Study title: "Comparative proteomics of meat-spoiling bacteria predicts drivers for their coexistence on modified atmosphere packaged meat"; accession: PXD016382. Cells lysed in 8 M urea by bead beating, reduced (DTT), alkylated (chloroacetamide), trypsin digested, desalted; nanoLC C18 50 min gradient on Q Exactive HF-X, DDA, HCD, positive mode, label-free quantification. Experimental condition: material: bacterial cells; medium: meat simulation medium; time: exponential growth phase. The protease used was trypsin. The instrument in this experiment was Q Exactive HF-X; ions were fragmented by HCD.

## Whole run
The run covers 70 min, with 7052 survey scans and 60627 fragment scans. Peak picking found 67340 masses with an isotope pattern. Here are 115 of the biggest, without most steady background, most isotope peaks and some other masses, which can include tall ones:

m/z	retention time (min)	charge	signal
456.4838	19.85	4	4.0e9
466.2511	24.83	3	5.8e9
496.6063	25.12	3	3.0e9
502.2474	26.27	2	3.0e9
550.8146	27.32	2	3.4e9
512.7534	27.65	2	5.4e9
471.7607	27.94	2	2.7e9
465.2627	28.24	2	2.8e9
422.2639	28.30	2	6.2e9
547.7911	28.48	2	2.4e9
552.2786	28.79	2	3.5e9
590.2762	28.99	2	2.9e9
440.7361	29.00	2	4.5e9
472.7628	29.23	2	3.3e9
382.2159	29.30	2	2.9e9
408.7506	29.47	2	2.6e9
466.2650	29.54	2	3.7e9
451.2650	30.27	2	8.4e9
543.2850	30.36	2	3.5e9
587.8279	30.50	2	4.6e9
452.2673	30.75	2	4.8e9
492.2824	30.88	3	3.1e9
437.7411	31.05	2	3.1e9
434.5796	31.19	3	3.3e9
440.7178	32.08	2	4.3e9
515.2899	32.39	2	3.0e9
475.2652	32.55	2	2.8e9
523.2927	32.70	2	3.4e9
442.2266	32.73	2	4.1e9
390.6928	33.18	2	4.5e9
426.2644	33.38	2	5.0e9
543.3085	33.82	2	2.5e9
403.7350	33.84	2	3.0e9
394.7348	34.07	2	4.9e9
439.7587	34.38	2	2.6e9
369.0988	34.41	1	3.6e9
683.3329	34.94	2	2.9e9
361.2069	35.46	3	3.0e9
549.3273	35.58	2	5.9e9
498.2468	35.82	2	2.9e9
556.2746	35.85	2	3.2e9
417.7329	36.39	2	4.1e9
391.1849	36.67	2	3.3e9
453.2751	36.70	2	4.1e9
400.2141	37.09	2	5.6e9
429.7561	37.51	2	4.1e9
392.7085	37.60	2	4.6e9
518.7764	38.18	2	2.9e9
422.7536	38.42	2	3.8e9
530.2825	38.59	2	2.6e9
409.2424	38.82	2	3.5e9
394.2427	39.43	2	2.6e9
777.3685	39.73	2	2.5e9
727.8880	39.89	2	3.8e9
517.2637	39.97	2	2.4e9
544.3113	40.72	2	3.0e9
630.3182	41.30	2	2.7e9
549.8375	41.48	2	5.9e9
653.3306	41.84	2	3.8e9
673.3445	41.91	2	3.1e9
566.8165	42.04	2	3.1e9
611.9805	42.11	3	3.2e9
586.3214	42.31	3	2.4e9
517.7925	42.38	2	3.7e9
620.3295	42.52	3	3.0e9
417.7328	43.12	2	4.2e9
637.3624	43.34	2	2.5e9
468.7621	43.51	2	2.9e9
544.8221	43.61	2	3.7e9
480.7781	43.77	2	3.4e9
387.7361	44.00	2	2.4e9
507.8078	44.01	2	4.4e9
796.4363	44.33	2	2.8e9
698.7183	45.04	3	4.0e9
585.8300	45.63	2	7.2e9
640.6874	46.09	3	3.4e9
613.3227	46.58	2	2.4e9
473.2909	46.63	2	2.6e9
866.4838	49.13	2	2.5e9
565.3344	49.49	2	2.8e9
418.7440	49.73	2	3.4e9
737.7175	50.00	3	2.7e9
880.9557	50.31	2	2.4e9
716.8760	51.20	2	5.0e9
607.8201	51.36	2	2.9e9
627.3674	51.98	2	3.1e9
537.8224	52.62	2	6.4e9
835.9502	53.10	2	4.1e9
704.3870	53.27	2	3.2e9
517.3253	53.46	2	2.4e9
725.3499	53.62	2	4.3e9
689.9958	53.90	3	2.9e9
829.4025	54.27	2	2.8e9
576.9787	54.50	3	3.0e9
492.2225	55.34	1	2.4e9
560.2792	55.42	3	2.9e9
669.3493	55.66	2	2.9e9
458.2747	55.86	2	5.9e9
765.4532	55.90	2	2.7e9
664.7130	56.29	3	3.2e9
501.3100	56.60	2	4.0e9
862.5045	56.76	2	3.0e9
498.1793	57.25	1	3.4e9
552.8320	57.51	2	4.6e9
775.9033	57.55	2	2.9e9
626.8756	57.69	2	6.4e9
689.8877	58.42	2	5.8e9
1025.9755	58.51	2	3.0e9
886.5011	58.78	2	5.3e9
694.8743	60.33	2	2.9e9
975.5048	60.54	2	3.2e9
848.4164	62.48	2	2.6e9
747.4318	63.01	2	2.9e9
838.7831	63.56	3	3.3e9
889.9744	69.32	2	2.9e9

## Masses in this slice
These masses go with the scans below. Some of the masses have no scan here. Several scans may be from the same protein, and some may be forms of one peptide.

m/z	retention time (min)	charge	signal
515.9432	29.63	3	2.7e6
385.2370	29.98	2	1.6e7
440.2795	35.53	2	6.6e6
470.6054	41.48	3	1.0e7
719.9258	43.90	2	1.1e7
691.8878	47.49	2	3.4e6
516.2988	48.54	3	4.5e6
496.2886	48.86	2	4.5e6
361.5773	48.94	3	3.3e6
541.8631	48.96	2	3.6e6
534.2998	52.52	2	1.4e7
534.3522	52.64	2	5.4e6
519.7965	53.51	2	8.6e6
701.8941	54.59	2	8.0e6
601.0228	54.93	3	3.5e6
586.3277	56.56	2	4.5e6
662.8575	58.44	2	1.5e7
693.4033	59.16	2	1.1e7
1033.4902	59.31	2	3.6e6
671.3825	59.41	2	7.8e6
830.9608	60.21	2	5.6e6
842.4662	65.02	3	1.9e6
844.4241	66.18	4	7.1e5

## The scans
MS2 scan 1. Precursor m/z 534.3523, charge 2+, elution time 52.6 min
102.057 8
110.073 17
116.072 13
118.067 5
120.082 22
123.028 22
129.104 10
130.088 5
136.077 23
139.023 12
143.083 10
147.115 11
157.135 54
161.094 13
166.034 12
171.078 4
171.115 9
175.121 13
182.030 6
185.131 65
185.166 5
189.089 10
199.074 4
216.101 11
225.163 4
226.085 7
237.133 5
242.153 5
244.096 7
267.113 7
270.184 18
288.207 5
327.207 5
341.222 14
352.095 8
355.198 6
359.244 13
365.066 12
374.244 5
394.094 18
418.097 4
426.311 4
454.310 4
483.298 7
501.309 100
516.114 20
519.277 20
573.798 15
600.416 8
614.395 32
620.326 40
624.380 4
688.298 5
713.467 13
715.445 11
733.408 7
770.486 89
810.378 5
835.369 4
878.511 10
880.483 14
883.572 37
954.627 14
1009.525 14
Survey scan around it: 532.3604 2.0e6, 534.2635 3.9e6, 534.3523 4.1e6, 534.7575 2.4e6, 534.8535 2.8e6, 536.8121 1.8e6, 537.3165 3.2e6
Fragment ions: {"y1 +K": 147.115, "y5": 501.309, "y6 +I": 614.395, "y7 +V": 713.467, "y8 +G": 770.486, "y9 +I": 883.572, "b2 +IA": 185.131, "b5 +IGV": 454.310, "y1-H2O": 129.104, "y1-NH3": 130.088, "y5-H2O": 483.298, "y5-H2O++": 242.153, "a2": 157.135, "a5": 426.311, "int IG": 171.115, "int IGV": 270.184, "int AIGV": 341.222}
Suggested sequence: IAIGVIPSGLK (confidence 99%)

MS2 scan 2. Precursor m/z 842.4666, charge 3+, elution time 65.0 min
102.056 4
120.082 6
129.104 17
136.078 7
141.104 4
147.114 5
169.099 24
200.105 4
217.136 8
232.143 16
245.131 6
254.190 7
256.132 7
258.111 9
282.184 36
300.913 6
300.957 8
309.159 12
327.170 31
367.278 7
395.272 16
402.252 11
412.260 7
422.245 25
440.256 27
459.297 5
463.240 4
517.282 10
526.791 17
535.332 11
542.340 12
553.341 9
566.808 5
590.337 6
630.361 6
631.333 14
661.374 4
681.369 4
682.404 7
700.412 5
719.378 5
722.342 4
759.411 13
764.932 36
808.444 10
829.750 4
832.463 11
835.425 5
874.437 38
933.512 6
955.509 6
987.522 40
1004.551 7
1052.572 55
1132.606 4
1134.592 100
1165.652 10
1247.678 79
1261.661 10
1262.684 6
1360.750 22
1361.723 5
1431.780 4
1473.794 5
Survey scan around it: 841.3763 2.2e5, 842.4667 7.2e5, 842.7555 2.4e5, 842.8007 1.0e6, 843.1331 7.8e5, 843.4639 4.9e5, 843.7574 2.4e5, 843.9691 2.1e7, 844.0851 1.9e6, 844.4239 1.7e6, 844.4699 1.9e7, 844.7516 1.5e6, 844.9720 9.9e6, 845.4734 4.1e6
Fragment ions: {"y1 +K": 147.114, "y4 +QLA": 459.297, "y5 +M": 590.337, "y6 +A": 661.374, "y7 +F": 808.444, "y8 +F": 955.509, "y9 +P": 1052.572, "y9++": 526.791, "y10 +L": 1165.652, "b6": 719.378, "b7 +I": 832.463, "b8 +T": 933.512, "b9 +A": 1004.551, "b10 +Q": 1132.606, "b10++": 566.808, "b11 +E": 1261.661, "b11++": 631.333, "b13 +VL": 1473.794, "y1-H2O": 129.104, "y11-NH3": 1247.678, "b3-NH3": 282.184, "b3-H2O++": 141.104, "b9-NH3": 987.522, "int PFFA": 463.240, "int PFFAMQ": 722.342, "imm. E": 102.056, "imm. F": 120.082, "imm. Y": 136.078}
Suggested sequence: KIGQEYITAQEVLPFFAMQLAK (confidence 99%)

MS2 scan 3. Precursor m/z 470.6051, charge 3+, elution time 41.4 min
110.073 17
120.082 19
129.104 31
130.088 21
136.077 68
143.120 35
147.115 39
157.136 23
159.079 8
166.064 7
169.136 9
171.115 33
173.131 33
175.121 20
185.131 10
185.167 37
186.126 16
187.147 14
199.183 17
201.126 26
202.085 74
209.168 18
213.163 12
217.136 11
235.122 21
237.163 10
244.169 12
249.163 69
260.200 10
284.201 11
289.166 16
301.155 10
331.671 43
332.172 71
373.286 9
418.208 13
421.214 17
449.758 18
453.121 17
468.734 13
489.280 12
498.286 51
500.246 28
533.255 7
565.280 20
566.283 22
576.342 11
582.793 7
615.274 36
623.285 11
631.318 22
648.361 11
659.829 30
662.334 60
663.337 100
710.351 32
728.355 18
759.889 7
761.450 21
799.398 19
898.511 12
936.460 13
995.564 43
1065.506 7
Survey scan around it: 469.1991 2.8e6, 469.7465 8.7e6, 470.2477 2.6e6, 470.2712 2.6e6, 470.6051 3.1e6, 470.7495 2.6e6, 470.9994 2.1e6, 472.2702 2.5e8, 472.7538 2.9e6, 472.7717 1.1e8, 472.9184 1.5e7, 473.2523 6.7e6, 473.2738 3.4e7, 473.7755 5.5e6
Fragment ions: {"y1 +K": 147.115, "y2 +L": 260.200, "y3 +L": 373.286, "y3++": 187.147, "y7": 761.450, "y8 +H": 898.511, "y8++": 449.758, "y9 +P": 995.564, "y9++": 498.286, "y12++ +SNV": 648.361, "b2 +IS": 201.126, "y1-H2O": 129.104, "y1-NH3": 130.088, "y9-H2O++": 489.280, "a2": 173.131, "int SNV": 301.155, "int PHSSVD": 623.285, "imm. H": 110.073}
Suggested sequence: ISNVPHSSVDLLK via the M+1 peak (confidence 99%)

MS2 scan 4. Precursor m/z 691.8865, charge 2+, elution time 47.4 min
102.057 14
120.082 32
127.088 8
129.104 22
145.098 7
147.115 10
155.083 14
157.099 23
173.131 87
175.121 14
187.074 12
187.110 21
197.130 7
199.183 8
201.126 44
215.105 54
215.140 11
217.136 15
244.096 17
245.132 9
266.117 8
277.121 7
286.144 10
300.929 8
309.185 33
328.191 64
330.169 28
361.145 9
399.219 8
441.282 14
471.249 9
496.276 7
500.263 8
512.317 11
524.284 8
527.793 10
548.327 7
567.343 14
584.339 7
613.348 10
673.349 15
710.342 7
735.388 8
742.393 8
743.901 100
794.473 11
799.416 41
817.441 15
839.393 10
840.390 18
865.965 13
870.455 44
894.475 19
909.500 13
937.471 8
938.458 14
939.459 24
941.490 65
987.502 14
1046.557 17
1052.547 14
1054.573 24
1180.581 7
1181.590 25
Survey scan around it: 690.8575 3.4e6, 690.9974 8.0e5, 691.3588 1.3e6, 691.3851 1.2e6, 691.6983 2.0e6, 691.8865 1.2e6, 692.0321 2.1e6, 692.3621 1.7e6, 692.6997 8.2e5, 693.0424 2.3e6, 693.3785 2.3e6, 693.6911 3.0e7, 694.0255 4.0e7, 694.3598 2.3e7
Fragment ions: {"y1 +R": 175.121, "y3 +HS": 399.219, "y4 +T": 500.263, "y5 +L": 613.348, "y6 +E": 742.393, "y7 +G": 799.416, "y8 +A": 870.455, "y9 +A": 941.490, "y9++": 471.249, "y10 +L": 1054.573, "y10++": 527.793, "y11++ +L": 584.339, "b2 +DV": 215.105, "b3 +L": 328.191, "b5 +LA": 512.317, "a2": 187.110, "imm. E": 102.057}
Suggested sequence: DVLLAAGELTHSR via the M+1 peak (confidence 99%)

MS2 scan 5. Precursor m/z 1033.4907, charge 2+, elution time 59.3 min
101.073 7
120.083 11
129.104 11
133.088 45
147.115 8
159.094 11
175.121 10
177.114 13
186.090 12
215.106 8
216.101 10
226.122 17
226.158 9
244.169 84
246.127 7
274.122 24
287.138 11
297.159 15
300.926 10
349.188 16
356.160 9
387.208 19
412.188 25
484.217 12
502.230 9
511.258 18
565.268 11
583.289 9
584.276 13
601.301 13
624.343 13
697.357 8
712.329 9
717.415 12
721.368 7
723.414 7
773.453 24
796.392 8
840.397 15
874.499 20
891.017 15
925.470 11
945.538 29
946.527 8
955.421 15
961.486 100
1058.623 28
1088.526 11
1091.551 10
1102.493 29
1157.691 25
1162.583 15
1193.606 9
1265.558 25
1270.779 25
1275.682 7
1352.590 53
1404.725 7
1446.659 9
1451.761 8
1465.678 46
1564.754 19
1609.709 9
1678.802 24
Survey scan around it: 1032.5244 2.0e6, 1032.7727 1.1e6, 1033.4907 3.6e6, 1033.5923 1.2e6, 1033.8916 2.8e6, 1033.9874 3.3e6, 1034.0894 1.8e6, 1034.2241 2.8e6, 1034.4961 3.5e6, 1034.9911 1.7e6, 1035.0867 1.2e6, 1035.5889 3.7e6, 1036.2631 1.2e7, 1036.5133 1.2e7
Fragment ions: {"y1 +R": 175.121, "y3 +SS": 349.188, "y5 +TD": 565.268, "y6 +F": 712.329, "y7 +Q": 840.397, "y8 +D": 955.421, "y9 +F": 1102.493, "y10 +Y": 1265.558, "y11 +S": 1352.590, "y12 +L": 1465.678, "y13 +V": 1564.754, "b2 +AN": 186.090, "b3 +T": 287.138, "b5 +SQ": 502.230, "b6 +V": 601.301, "b4-H2O": 356.160, "b5-H2O": 484.217, "b6-H2O": 583.289, "b6-NH3": 584.276, "b7-NH3": 697.357, "int LSYF": 511.258, "imm. Q": 101.073, "imm. F": 120.083}
Suggested sequence: ANTSQVLSYFDQFTDSSR (confidence 99%)

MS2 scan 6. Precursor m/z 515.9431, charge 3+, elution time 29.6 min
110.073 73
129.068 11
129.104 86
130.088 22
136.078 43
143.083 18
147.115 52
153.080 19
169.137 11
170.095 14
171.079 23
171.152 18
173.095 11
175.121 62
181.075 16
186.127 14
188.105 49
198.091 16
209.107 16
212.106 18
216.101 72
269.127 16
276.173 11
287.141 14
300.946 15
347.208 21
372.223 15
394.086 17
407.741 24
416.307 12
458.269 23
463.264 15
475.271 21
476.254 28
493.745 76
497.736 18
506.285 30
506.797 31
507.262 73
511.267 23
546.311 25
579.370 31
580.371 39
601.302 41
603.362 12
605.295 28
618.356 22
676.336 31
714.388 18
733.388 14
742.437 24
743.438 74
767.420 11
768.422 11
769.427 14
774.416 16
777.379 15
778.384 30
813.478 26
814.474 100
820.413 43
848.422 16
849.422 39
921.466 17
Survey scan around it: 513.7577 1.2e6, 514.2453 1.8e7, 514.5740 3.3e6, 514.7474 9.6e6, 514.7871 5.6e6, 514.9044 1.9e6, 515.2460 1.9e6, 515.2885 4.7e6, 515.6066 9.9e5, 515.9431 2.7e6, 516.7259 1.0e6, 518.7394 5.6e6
Fragment ions: {"y1 +K": 147.115, "y5": 618.356, "y6 +D": 733.388, "y7 +S": 820.413, "y8 +T": 921.466, "b2 +GK": 186.127, "b5 +NPN": 511.267, "y1-H2O": 129.104, "y1-NH3": 130.088}
Suggested sequence: GKNPNITSDETLQK via the M+1 peak (confidence 90%)

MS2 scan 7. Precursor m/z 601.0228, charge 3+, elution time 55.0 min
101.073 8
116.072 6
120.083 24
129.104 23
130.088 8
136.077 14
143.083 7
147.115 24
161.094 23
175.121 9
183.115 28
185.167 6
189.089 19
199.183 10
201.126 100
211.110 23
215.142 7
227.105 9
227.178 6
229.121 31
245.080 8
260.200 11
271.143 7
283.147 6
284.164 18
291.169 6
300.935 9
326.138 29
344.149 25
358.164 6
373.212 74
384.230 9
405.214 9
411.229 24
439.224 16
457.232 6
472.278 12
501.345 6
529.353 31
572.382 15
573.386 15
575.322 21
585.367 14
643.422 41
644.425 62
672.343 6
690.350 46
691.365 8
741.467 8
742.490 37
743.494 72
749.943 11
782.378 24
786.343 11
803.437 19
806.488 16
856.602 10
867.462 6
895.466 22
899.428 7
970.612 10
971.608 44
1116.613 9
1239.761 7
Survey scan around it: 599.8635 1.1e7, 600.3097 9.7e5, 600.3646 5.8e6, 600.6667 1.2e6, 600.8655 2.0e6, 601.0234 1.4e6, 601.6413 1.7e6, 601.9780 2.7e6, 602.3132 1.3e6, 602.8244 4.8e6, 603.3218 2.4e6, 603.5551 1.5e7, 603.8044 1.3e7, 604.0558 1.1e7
Fragment ions: {"y1 +K": 147.115, "y3 +PE": 373.212, "y4 +V": 472.278, "y5 +L": 585.367, "y7 +GV": 741.467, "y13++": 749.943, "y14++ +L": 806.488, "b2 +TS": 189.089, "b10": 1116.613, "y1-H2O": 129.104, "y1-NH3": 130.088, "b3-H2O": 284.164, "a2": 161.094, "imm. Y": 136.077}
Suggested sequence: TSLLRPYLDGVLVPEK via the M+1 peak (confidence 90%)

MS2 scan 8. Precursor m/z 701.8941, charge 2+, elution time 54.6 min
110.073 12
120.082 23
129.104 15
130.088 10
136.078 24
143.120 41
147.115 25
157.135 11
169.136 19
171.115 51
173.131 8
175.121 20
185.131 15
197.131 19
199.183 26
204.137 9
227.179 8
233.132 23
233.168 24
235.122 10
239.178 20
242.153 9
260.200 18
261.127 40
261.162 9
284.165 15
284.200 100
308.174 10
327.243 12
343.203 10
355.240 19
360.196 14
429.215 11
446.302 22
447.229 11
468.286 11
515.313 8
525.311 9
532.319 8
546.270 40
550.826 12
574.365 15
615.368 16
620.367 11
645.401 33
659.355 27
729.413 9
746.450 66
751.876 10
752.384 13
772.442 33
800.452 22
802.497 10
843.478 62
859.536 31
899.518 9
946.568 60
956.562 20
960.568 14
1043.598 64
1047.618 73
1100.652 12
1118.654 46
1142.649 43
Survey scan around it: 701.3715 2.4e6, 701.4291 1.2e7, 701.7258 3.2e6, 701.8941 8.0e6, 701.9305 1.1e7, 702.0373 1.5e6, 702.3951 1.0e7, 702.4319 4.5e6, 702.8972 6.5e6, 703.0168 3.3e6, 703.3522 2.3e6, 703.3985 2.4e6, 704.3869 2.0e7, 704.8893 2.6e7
Fragment ions: {"y1 +R": 175.121, "y5": 546.270, "y6 +L": 659.355, "y7 +L": 772.442, "y8 +A": 843.478, "y9 +I": 956.562, "y10 +S": 1043.598, "y12++ +PV": 620.367, "b2 +YP": 261.127, "b3 +V": 360.196, "b4 +S": 447.229, "b4-H2O": 429.215, "a2": 233.132, "int PVS": 284.165, "int PVSIA": 468.286, "imm. Y": 136.078}
Suggested sequence: YPVSIALLGQADR (confidence 99%)
Likely interfering peptide: GLLATSLTAQSVLK [z=2] - y1 147.115, b2 171.115, y2 260.200, b3 284.200, b4 355.240, y4 446.302, y5 574.365, y6 645.401, y7 746.450, y8 859.536, y9 946.568, y10 1047.618, y11 1118.654, b12 1142.649

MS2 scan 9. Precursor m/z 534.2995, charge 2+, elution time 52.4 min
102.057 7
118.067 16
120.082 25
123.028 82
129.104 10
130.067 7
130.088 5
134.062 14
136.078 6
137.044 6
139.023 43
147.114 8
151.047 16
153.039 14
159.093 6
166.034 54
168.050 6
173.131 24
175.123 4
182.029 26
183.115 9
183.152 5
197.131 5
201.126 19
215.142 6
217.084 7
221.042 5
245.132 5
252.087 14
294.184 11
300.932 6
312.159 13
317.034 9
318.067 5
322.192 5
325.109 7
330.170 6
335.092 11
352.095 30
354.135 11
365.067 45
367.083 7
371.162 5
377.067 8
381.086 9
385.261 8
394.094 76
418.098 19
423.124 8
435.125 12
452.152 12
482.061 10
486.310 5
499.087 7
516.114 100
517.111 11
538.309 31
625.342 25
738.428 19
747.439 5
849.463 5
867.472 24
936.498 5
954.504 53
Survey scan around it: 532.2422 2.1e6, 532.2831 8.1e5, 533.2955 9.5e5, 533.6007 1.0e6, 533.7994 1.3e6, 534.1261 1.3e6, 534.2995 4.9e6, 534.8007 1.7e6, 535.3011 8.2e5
Fragment ions: {"y1 +K": 147.114, "y2 +F": 294.184, "y4 +PF": 538.309, "y5 +S": 625.342, "y6 +I": 738.428, "y7 +E": 867.472, "y8 +S": 954.504, "b2 +IS": 201.126, "b3 +E": 330.170, "y1-H2O": 129.104, "y1-NH3": 130.088, "y7-H2O": 849.463, "y8-H2O": 936.498, "b2-H2O": 183.115, "b3-H2O": 312.159, "a2": 173.131, "imm. E": 102.057, "imm. F": 120.082}
Suggested sequence: ISEISPFFK (confidence 99%)

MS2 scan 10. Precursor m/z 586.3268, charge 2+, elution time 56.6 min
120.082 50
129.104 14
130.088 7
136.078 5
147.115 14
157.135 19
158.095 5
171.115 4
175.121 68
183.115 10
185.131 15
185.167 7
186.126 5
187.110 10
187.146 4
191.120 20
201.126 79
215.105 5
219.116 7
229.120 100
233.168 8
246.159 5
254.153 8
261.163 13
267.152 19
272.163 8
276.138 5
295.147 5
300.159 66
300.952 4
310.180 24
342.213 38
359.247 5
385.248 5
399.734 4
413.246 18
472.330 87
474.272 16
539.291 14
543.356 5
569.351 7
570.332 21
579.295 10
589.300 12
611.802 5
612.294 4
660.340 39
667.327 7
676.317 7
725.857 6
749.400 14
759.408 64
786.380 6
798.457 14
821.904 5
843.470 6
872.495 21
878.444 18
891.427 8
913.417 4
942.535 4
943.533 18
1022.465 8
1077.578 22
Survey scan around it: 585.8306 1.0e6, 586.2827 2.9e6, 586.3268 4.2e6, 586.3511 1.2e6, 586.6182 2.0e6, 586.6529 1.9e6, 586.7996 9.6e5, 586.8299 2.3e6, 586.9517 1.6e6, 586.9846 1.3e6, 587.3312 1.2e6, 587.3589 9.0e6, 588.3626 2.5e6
Fragment ions: {"y1 +R": 175.121, "y4 +ALD": 474.272, "y5 +D": 589.300, "y6 +A": 660.340, "y7 +V": 759.408, "y8 +I": 872.495, "y9 +A": 943.533, "b2 +DL": 229.120, "b3 +A": 300.159, "b4 +I": 413.246, "y1-NH3": 158.095, "a2": 201.126, "a3": 272.163, "a4": 385.248, "int LA-CO": 157.135, "int VA": 171.115, "int LA": 185.131}
Suggested sequence: DLAIVADALDR (confidence 99%)

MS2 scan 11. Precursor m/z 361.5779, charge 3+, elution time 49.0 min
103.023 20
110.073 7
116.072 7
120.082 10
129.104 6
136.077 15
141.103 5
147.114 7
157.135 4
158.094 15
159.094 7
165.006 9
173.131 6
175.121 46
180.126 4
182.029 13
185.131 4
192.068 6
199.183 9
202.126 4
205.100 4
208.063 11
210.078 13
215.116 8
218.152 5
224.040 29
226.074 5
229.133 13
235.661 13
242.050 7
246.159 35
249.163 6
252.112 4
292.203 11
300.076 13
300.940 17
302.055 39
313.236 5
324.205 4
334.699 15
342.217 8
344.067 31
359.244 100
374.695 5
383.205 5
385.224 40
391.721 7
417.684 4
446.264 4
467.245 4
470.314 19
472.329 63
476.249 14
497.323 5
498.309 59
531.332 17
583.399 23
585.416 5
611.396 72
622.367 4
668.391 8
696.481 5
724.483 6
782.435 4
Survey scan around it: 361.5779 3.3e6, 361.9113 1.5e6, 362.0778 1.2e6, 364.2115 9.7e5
Fragment ions: {"y1 +R": 175.121, "y2 +A": 246.159, "y3 +L": 359.244, "y3++": 180.126, "y4 +I": 472.329, "y5 +L": 585.416, "b3 +LRD": 385.224, "b4 +I": 498.309, "b5 +L": 611.396, "b6 +I": 724.483, "y1-NH3": 158.094, "y2-NH3": 229.133, "y3-NH3": 342.217, "a4": 470.314, "a5": 583.399, "a6": 696.481, "int LA-CO": 157.135, "int LA": 185.131}
Suggested sequence: LRDILILAR (confidence 99%)

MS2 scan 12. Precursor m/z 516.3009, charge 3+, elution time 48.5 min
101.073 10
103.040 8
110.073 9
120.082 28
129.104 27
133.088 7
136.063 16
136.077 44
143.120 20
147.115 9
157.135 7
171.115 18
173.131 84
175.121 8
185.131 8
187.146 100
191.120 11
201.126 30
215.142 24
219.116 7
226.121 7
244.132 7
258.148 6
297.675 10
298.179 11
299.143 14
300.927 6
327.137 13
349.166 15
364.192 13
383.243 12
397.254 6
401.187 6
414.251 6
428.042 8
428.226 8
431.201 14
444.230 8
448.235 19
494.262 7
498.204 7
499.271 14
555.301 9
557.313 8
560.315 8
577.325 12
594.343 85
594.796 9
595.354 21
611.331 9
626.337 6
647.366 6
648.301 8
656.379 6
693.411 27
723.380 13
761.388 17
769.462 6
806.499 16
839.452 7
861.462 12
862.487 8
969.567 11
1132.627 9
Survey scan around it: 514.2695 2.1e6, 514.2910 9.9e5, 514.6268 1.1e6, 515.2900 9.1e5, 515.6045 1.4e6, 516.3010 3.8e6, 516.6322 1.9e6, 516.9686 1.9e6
Fragment ions: {"y1 +K": 147.115, "y3 +HV": 383.243, "y5 +PN": 594.343, "y5++": 297.675, "y6 +V": 693.411, "y7 +I": 806.499, "y8 +Y": 969.567, "y9 +Y": 1132.627, "b2 +TL": 215.142, "y1-H2O": 129.104, "b3-H2O": 298.179, "b5-H2O": 560.315, "b6-H2O": 723.380, "a2": 187.146, "int PNH": 349.166, "int TVY": 364.192, "int VPNH": 448.235, "imm. H": 110.073, "imm. Y": 136.077}
Suggested sequence: TLTVYYIVPNHVK (confidence 99%)

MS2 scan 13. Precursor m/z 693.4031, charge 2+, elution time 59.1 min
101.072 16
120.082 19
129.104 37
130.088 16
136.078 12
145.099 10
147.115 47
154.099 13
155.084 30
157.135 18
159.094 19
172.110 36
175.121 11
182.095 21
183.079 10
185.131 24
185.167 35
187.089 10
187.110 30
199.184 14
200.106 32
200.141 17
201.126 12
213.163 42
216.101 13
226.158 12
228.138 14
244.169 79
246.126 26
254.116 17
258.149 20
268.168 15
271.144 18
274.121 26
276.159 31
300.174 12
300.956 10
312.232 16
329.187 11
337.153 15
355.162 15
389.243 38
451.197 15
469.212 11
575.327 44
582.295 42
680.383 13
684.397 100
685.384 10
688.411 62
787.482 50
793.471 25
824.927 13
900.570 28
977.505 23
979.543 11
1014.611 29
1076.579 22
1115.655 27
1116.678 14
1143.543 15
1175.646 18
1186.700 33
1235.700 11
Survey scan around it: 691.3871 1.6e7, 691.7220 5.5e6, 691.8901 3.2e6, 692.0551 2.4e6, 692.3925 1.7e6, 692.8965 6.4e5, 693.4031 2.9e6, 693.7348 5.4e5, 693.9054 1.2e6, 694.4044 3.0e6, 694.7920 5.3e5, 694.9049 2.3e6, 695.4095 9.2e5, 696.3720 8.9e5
Fragment ions: {"y1 +K": 147.115, "y2 +E": 276.159, "y3 +L": 389.243, "y4 +W": 575.327, "y5 +L": 688.411, "y6 +V": 787.482, "y7 +L": 900.570, "y8 +N": 1014.611, "y9 +T": 1115.655, "y10 +A": 1186.700, "b2 +QA": 200.106, "b3 +A": 271.144, "y1-H2O": 129.104, "y1-NH3": 130.088, "y2-H2O": 258.149, "b2-H2O": 182.095, "b2-NH3": 183.079, "b3-NH3": 254.116, "b4-NH3": 355.162, "b5-NH3": 469.212, "b6-NH3": 582.295, "b7-H2O": 680.383, "b8-H2O": 793.471, "b9-H2O": 979.543, "a1": 101.072, "a2": 172.110, "p-H2O++": 684.397, "int LV-CO": 185.167, "int NL-CO": 200.141, "int LV": 213.163, "int TN": 216.101, "int NL": 228.138, "int LW": 300.174, "int TNL": 329.187, "imm. W": 159.094}
Suggested sequence: QAATNLVLWLEK (confidence 99%)

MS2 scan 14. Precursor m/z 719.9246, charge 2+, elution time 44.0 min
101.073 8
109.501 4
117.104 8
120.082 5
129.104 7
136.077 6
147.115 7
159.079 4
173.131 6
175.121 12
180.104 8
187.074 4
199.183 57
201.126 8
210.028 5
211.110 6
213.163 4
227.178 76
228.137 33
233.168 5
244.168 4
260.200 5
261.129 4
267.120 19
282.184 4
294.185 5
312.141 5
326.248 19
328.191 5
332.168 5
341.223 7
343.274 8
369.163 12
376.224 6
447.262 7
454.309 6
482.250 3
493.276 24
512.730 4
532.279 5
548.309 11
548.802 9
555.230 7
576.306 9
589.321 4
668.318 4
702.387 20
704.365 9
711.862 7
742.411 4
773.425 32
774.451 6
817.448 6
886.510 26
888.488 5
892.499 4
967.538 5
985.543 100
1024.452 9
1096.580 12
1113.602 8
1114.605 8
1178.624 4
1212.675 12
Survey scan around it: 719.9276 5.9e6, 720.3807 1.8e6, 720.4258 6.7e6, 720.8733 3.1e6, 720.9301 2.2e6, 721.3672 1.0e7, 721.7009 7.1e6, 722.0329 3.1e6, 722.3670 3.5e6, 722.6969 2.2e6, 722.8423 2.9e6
Fragment ions: {"y1 +K": 147.115, "y4 +GTA": 376.224, "y5 +A": 447.262, "y6 +E": 576.306, "y7 +Q": 704.365, "y8 +L": 817.448, "y9 +A": 888.488, "y10 +P": 985.543, "y10++": 493.276, "y11 +Q": 1113.602, "y12 +V": 1212.675, "b2 +LI": 227.178, "b3 +V": 326.248, "b4 +Q": 454.309, "y1-H2O": 129.104, "y2-NH3": 201.126, "y10-H2O": 967.538, "y11-NH3": 1096.580, "a2": 199.183, "int GT": 159.079, "int IV": 213.163, "int VQ": 228.137, "int PAL": 282.184, "int IVQ": 341.223, "imm. Q": 101.073, "y11 M+1": 1114.605}
Suggested sequence: LIVQPALQEAGTAK (confidence 99%)

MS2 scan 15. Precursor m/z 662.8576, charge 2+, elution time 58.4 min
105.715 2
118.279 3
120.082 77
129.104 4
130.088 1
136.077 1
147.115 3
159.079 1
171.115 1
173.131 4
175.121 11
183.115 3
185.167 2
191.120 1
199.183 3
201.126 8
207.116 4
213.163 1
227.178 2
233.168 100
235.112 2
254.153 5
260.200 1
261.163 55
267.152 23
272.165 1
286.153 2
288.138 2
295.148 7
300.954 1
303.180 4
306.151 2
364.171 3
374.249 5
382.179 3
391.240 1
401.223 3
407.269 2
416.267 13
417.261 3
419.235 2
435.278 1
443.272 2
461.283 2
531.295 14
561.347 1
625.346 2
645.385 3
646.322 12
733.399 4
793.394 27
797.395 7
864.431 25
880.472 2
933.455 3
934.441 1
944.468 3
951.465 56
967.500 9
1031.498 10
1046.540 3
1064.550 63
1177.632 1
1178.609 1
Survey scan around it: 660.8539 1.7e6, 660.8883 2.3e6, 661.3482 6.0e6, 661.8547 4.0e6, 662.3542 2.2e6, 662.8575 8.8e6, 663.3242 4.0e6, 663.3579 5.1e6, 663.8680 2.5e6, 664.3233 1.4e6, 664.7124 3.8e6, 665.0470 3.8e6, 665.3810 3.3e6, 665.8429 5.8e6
Fragment ions: {"y1 +R": 175.121, "y2 +Q": 303.180, "y3 +L": 416.267, "y4 +D": 531.295, "y5 +D": 646.322, "y6 +F": 793.394, "y7 +A": 864.431, "y8 +S": 951.465, "y9 +L": 1064.550, "y10 +I": 1177.632, "b2 +FI": 261.163, "b3 +L": 374.249, "b4 +S": 461.283, "y2-NH3": 286.153, "y8-H2O": 933.455, "y8-NH3": 934.441, "y9-H2O": 1046.540, "b4-H2O": 443.272, "a2": 233.168, "int SA": 159.079, "int LS-CO": 173.131, "int LS-H2O": 183.115, "int IL-CO": 199.183, "int LS": 201.126, "int IL": 227.178, "int LSA-H2O": 254.153, "int LSA": 272.165, "int SAF-H2O": 288.138, "int SAF": 306.151, "int LSAF": 419.235, "imm. F": 120.082}
Suggested sequence: FILSAFDDLQR (confidence 99%)
Likely interfering peptide: FFSFGDAM(ox)FIK [z=2] - y1 147.115, y2 260.200, b2 295.148, b3 382.179, y3 407.269, y5 625.346, y7 797.395, y8 944.468, y9 1031.498

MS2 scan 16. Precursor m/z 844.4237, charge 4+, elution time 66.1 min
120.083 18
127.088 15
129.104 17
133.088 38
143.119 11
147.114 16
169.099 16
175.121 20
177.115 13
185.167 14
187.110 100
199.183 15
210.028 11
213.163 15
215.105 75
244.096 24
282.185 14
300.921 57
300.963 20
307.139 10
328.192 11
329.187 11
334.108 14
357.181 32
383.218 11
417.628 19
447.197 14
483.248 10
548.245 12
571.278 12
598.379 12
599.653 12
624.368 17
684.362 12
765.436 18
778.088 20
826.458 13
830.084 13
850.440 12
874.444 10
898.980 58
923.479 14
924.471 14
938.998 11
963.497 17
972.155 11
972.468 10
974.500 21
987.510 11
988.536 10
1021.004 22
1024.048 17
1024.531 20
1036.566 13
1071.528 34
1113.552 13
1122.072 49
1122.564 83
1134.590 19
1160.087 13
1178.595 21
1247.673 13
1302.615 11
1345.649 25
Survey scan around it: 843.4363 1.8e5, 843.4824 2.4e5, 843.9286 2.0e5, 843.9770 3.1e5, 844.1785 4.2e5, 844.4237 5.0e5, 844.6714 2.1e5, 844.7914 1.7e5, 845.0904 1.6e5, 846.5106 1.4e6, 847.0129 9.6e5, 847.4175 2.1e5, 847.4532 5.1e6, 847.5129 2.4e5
Fragment ions: {"y1 +R": 175.121, "y3 +AH": 383.218, "y5 +QI": 624.368, "y14++": 850.440, "y15++ +P": 898.980, "y15+++": 599.653, "y16++ +E": 963.497, "y17++ +D": 1021.004, "y18++ +T": 1071.528, "y19++ +T": 1122.072, "y20++ +I": 1178.595, "b2 +DV": 215.105, "b3 +L": 328.192, "b5 +DQ": 571.278, "b6 +L": 684.362, "y19-NH3++": 1113.552, "a2": 187.110, "int QLS": 329.187, "int SDM": 334.108, "int LDQ": 357.181, "int LSDM": 447.197, "imm. F": 120.083, "y19++ M+1": 1122.564}
Suggested sequence: DVLDQLSDMITTDEPSDFKQELLDQIAHR via the M+2 peak (confidence 99%)

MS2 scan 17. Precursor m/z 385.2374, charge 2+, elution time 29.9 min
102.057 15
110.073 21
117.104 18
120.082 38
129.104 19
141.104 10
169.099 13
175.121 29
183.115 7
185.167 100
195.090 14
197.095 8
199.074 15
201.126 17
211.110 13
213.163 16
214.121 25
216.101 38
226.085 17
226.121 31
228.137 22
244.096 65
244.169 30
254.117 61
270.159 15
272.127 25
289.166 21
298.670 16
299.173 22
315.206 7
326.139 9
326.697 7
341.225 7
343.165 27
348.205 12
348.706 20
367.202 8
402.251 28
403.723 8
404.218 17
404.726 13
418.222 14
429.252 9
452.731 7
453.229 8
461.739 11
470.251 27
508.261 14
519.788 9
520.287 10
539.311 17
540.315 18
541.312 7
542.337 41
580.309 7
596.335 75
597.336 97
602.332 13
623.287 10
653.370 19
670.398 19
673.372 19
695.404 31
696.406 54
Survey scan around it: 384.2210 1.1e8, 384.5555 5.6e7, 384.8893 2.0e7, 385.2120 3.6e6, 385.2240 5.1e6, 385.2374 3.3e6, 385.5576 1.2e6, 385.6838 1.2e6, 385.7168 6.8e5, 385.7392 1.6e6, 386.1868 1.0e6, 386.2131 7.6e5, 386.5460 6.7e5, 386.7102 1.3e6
Fragment ions: {"y2 +PK": 244.169, "y3 +A": 315.206, "y4 +N": 429.252, "y5 +I": 542.337, "y6 +Q": 670.398, "b2 +VQ": 228.137, "b3 +I": 341.225, "y1-H2O": 129.104, "y6-NH3": 653.370, "b2-NH3": 211.110}
Suggested sequence: VQINAPK (confidence 90%)
Likely interfering peptide: IVNEVGHINR [z=3] - y1 175.121, b2 213.163, y2 289.166, y3 402.251, y4 539.311, y5 596.335, y6 695.404

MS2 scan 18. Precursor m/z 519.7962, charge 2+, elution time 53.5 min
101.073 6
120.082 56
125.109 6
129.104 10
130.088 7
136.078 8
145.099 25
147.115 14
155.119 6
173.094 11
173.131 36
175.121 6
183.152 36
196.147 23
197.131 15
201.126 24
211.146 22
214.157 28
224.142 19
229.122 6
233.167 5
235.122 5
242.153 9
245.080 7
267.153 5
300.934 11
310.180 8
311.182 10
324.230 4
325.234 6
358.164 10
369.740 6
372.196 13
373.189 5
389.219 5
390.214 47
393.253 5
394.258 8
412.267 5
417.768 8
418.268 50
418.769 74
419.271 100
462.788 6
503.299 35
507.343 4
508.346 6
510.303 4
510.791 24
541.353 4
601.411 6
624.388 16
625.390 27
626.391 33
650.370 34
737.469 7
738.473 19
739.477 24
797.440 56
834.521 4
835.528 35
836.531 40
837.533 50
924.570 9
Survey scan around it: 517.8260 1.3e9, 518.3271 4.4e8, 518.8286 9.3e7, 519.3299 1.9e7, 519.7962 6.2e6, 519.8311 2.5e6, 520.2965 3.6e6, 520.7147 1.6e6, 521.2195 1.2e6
Fragment ions: {"y1 +R": 175.121, "y4 +GGT": 390.214, "y5 +I": 503.299, "y6 +F": 650.370, "y7 +F": 797.440, "b2 +QL": 242.153, "b3 +F": 389.219, "y4-NH3": 373.189, "b2-H2O": 224.142, "b3-NH3": 372.196, "a1": 101.073, "a2": 214.157, "p-H2O++": 510.791, "imm. F": 120.082}
Suggested sequence: QLFFIGGTR (confidence 99%)

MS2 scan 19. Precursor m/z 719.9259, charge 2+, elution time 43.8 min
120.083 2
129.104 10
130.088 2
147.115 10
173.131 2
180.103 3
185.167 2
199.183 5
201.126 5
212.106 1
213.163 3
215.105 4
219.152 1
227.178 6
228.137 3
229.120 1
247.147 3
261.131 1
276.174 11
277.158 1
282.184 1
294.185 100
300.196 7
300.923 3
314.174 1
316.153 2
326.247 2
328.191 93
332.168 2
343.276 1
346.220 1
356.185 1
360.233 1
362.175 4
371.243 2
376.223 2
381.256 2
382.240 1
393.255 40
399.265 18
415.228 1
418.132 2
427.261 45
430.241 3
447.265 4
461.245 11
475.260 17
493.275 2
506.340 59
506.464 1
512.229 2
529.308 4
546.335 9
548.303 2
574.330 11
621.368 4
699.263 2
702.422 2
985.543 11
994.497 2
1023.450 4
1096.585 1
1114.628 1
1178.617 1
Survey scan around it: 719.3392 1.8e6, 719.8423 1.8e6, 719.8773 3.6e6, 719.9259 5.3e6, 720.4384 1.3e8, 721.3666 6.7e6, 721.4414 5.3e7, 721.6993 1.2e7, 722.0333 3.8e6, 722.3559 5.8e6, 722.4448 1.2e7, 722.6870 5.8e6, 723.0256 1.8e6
Same precursor as scan 14 and at about the same time. Recurring here: scan 14's b2, b3, y1, y4, y5, y10 and y10++.
Fragment ions: {"y1 +K": 147.115, "y4 +GTA": 376.223, "y5 +A": 447.265, "y10": 985.543, "y10++": 493.275, "b2 +LI": 227.178, "b3 +V": 326.247, "y1-H2O": 129.104, "y1-NH3": 130.088, "y2-NH3": 201.126, "y11-NH3": 1096.585, "y11-H2O++": 548.303, "a2": 199.183}
Suggested sequence: LIVQPALQEAGTAK (confidence 90%)

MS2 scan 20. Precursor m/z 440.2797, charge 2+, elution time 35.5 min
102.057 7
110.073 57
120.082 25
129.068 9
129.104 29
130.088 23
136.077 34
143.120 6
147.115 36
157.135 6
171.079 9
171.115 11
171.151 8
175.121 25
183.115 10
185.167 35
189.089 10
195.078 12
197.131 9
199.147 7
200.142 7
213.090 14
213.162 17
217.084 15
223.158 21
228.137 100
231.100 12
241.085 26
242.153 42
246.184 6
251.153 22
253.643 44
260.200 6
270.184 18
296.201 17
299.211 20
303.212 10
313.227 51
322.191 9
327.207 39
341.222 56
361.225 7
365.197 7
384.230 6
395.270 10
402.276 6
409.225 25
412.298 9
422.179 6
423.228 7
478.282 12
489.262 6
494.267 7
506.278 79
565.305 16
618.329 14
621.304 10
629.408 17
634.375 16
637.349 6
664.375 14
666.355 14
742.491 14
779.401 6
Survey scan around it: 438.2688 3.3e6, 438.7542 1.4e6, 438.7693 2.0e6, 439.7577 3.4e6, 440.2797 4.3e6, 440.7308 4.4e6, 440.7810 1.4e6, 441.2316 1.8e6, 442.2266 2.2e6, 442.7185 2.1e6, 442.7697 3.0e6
Fragment ions: {"y1 +K": 147.115, "y2 +V": 246.184, "y4 +VG": 402.276, "y6 +NI": 629.408, "y7 +L": 742.491, "b2 +HL": 251.153, "b3 +N": 365.197, "b4 +I": 478.282, "b6 +VG": 634.375, "y1-H2O": 129.104, "y1-NH3": 130.088, "a2": 223.158, "imm. H": 110.073}
Suggested sequence: HLNIVGVK (confidence 99%)
Likely interfering peptide: TDVAAFEK [z=2] - b2 217.084, y3 423.228, y4 494.267, y5 565.305, y6 664.375, y7 779.401

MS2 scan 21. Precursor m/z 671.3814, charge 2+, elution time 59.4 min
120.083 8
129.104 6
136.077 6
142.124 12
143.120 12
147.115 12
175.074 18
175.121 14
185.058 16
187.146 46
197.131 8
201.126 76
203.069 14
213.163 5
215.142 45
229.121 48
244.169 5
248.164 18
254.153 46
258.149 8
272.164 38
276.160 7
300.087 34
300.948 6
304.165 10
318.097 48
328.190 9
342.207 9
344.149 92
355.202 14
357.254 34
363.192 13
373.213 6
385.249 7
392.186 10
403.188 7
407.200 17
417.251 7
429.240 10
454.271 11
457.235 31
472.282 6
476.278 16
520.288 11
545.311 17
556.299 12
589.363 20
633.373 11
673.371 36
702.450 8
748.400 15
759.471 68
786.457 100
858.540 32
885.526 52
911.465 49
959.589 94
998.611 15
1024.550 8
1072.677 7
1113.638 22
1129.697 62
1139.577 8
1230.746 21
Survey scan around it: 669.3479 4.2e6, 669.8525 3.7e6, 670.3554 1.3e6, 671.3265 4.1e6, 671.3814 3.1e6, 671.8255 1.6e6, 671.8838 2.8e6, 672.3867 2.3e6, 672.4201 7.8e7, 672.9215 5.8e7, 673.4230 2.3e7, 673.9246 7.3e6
Fragment ions: {"y1 +R": 175.121, "y2 +E": 304.165, "y3 +I": 417.251, "y4 +Q": 545.311, "y5 +Q": 673.371, "y6 +L": 786.457, "y7 +V": 885.526, "y8 +L": 998.611, "y9 +D": 1113.638, "b2 +DL": 229.121, "b3 +D": 344.149, "b4 +L": 457.235, "b5 +V": 556.299, "a2": 201.126, "a4": 429.240, "int DLV": 328.190, "int LDL": 342.207}
Suggested sequence: DLDLVLQQIER (confidence 99%)
Likely interfering peptide: DSDIYDLLMEK [z=2] - y1 147.115, b2 203.069, y2 276.160, b3 318.097, y3 407.200, y4 520.288, y5 633.373, y6 748.400, y7 911.465, y8 1024.550, y9 1139.577

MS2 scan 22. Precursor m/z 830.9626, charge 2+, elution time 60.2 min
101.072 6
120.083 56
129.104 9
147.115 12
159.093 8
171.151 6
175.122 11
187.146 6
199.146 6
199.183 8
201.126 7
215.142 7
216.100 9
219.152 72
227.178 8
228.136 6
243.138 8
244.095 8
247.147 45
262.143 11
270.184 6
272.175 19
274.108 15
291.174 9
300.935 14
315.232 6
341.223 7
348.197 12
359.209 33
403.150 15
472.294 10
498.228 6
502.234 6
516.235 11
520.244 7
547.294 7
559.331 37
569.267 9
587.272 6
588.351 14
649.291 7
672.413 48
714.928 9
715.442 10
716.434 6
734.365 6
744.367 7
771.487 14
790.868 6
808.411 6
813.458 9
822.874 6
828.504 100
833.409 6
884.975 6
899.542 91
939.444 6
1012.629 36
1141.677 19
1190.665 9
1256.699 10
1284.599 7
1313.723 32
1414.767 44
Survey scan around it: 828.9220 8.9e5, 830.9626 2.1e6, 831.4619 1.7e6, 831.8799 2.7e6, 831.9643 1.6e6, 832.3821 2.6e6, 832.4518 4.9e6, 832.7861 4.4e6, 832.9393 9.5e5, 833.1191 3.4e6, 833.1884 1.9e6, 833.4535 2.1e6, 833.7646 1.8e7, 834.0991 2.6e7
Fragment ions: {"y1 +R": 175.122, "y2 +P": 272.175, "y3 +S": 359.209, "y4 +L": 472.294, "y5 +S": 559.331, "y6 +L": 672.413, "y7 +V": 771.487, "y8 +G": 828.504, "y9 +A": 899.542, "y10 +L": 1012.629, "y11 +E": 1141.677, "y12 +D": 1256.699, "y13 +G": 1313.723, "y14 +T": 1414.767, "b2 +FV": 247.147, "b3 +T": 348.197, "b5 +GD": 520.244, "b6 +E": 649.291, "b8 +LA": 833.409, "b5-H2O": 502.234, "b7-H2O": 744.367, "a2": 219.152, "int VT": 201.126, "int EL-CO": 215.142, "int AGV": 228.136, "int EL": 243.138, "int GVL": 270.184, "int TGD": 274.108, "int LAGV": 341.223, "int TGDE": 403.150, "imm. F": 120.083}
Suggested sequence: FVTGDELAGVLSLSPR (confidence 99%)

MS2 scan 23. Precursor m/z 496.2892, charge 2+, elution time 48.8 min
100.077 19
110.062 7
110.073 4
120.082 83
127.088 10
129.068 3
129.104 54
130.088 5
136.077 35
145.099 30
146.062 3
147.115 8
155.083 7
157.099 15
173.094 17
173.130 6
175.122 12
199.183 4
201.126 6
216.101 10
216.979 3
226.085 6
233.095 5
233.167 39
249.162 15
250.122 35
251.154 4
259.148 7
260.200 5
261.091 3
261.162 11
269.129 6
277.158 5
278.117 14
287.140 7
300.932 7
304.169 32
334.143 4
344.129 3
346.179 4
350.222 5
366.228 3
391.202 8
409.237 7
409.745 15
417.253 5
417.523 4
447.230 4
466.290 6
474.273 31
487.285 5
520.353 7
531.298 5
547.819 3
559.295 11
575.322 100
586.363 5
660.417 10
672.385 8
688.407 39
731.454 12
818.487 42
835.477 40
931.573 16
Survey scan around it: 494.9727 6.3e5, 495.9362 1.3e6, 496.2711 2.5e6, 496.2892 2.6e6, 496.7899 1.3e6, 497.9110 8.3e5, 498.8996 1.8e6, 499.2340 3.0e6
Fragment ions: {"y1 +R": 175.122, "y4 +GLE": 474.273, "y7 +FIT": 835.477, "b2 +GV": 157.099, "b3 +F": 304.169, "b4 +I": 417.253, "b6 +TG": 575.322, "b7 +L": 688.407, "y2-NH3": 287.140, "y7-H2O++": 409.237, "a2": 129.104, "a7": 660.417, "p-H2O++": 487.285, "int FI-CO": 233.167, "int FI": 261.162, "imm. F": 120.082}
Suggested sequence: GVFITGLER (confidence 99%)

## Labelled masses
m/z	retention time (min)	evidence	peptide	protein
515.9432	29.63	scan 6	GKNPNITSDETLQK via the M+1 peak	BglG family transcription antiterminator (A0AB35FYU0)
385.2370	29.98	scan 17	VQINAPK	Exodeoxyribonuclease V subunit gamma (A0ABS7V2L2)
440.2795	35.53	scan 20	HLNIVGVK	BglG family transcription antiterminator (A0AB35FYU0)
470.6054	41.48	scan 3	ISNVPHSSVDLLK via the M+1 peak	Exodeoxyribonuclease V subunit gamma (A0ABS7V2L2)
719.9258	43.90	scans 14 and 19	LIVQPALQEAGTAK	Exodeoxyribonuclease V subunit gamma (A0ABS7V2L2)
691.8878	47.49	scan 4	DVLLAAGELTHSR via the M+1 peak	Exodeoxyribonuclease V subunit gamma (A0ABS7V2L2)
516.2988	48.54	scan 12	TLTVYYIVPNHVK	Exodeoxyribonuclease V subunit gamma (A0ABS7V2L2)
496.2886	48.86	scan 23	GVFITGLER	BglG family transcription antiterminator (A0AB35FYU0)
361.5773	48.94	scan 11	LRDILILAR	Exodeoxyribonuclease V subunit gamma (A0ABS7V2L2)
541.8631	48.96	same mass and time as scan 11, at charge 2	LRDILILAR	Exodeoxyribonuclease V subunit gamma (A0ABS7V2L2)
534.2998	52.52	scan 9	ISEISPFFK	Exodeoxyribonuclease V subunit gamma (A0ABS7V2L2)
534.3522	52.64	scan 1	IAIGVIPSGLK	BglG family transcription antiterminator (A0AB35FYU0)
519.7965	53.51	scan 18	QLFFIGGTR	Exodeoxyribonuclease V subunit gamma (A0ABS7V2L2)
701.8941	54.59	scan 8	YPVSIALLGQADR	Exodeoxyribonuclease V subunit gamma (A0ABS7V2L2)
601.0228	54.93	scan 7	TSLLRPYLDGVLVPEK via the M+1 peak	Exodeoxyribonuclease V subunit gamma (A0ABS7V2L2)
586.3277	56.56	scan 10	DLAIVADALDR	Exodeoxyribonuclease V subunit gamma (A0ABS7V2L2)
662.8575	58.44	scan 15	FILSAFDDLQR	Exodeoxyribonuclease V subunit gamma (A0ABS7V2L2)
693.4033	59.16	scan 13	QAATNLVLWLEK	Exodeoxyribonuclease V subunit gamma (A0ABS7V2L2)
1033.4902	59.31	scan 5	ANTSQVLSYFDQFTDSSR	BglG family transcription antiterminator (A0AB35FYU0)
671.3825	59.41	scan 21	DLDLVLQQIER	BglG family transcription antiterminator (A0AB35FYU0)
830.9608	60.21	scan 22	FVTGDELAGVLSLSPR	BglG family transcription antiterminator (A0AB35FYU0)
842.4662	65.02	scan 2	KIGQEYITAQEVLPFFAMQLAK	Exodeoxyribonuclease V subunit gamma (A0ABS7V2L2)
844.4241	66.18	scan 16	DVLDQLSDMITTDEPSDFKQELLDQIAHR via the M+2 peak	BglG family transcription antiterminator (A0AB35FYU0)

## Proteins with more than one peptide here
- Scans 1, 5, 6, 16, 20, 21, 22 and 23: 8 peptides of BglG family transcription antiterminator (KII88_03075, A0AB35FYU0). These scans cover residues 19-34, 154-162, 287-311, 430-437, 504-521, 533-561 and 588-598 of its 665 residues.
- Scans 2, 3, 4, 7, 8, 9, 10, 11, 12, 13, 14, 15, 17, 18 and 19: 14 peptides of Exodeoxyribonuclease V subunit gamma (KIJ07_04115, A0ABS7V2L2). These scans cover residues 31-43, 173-205, 236-248, 279-285, 350-358, 417-432, 495-505, 515-526, 538-550, 618-626, 645-658, 699-707 and 720-732 of its 1178 residues.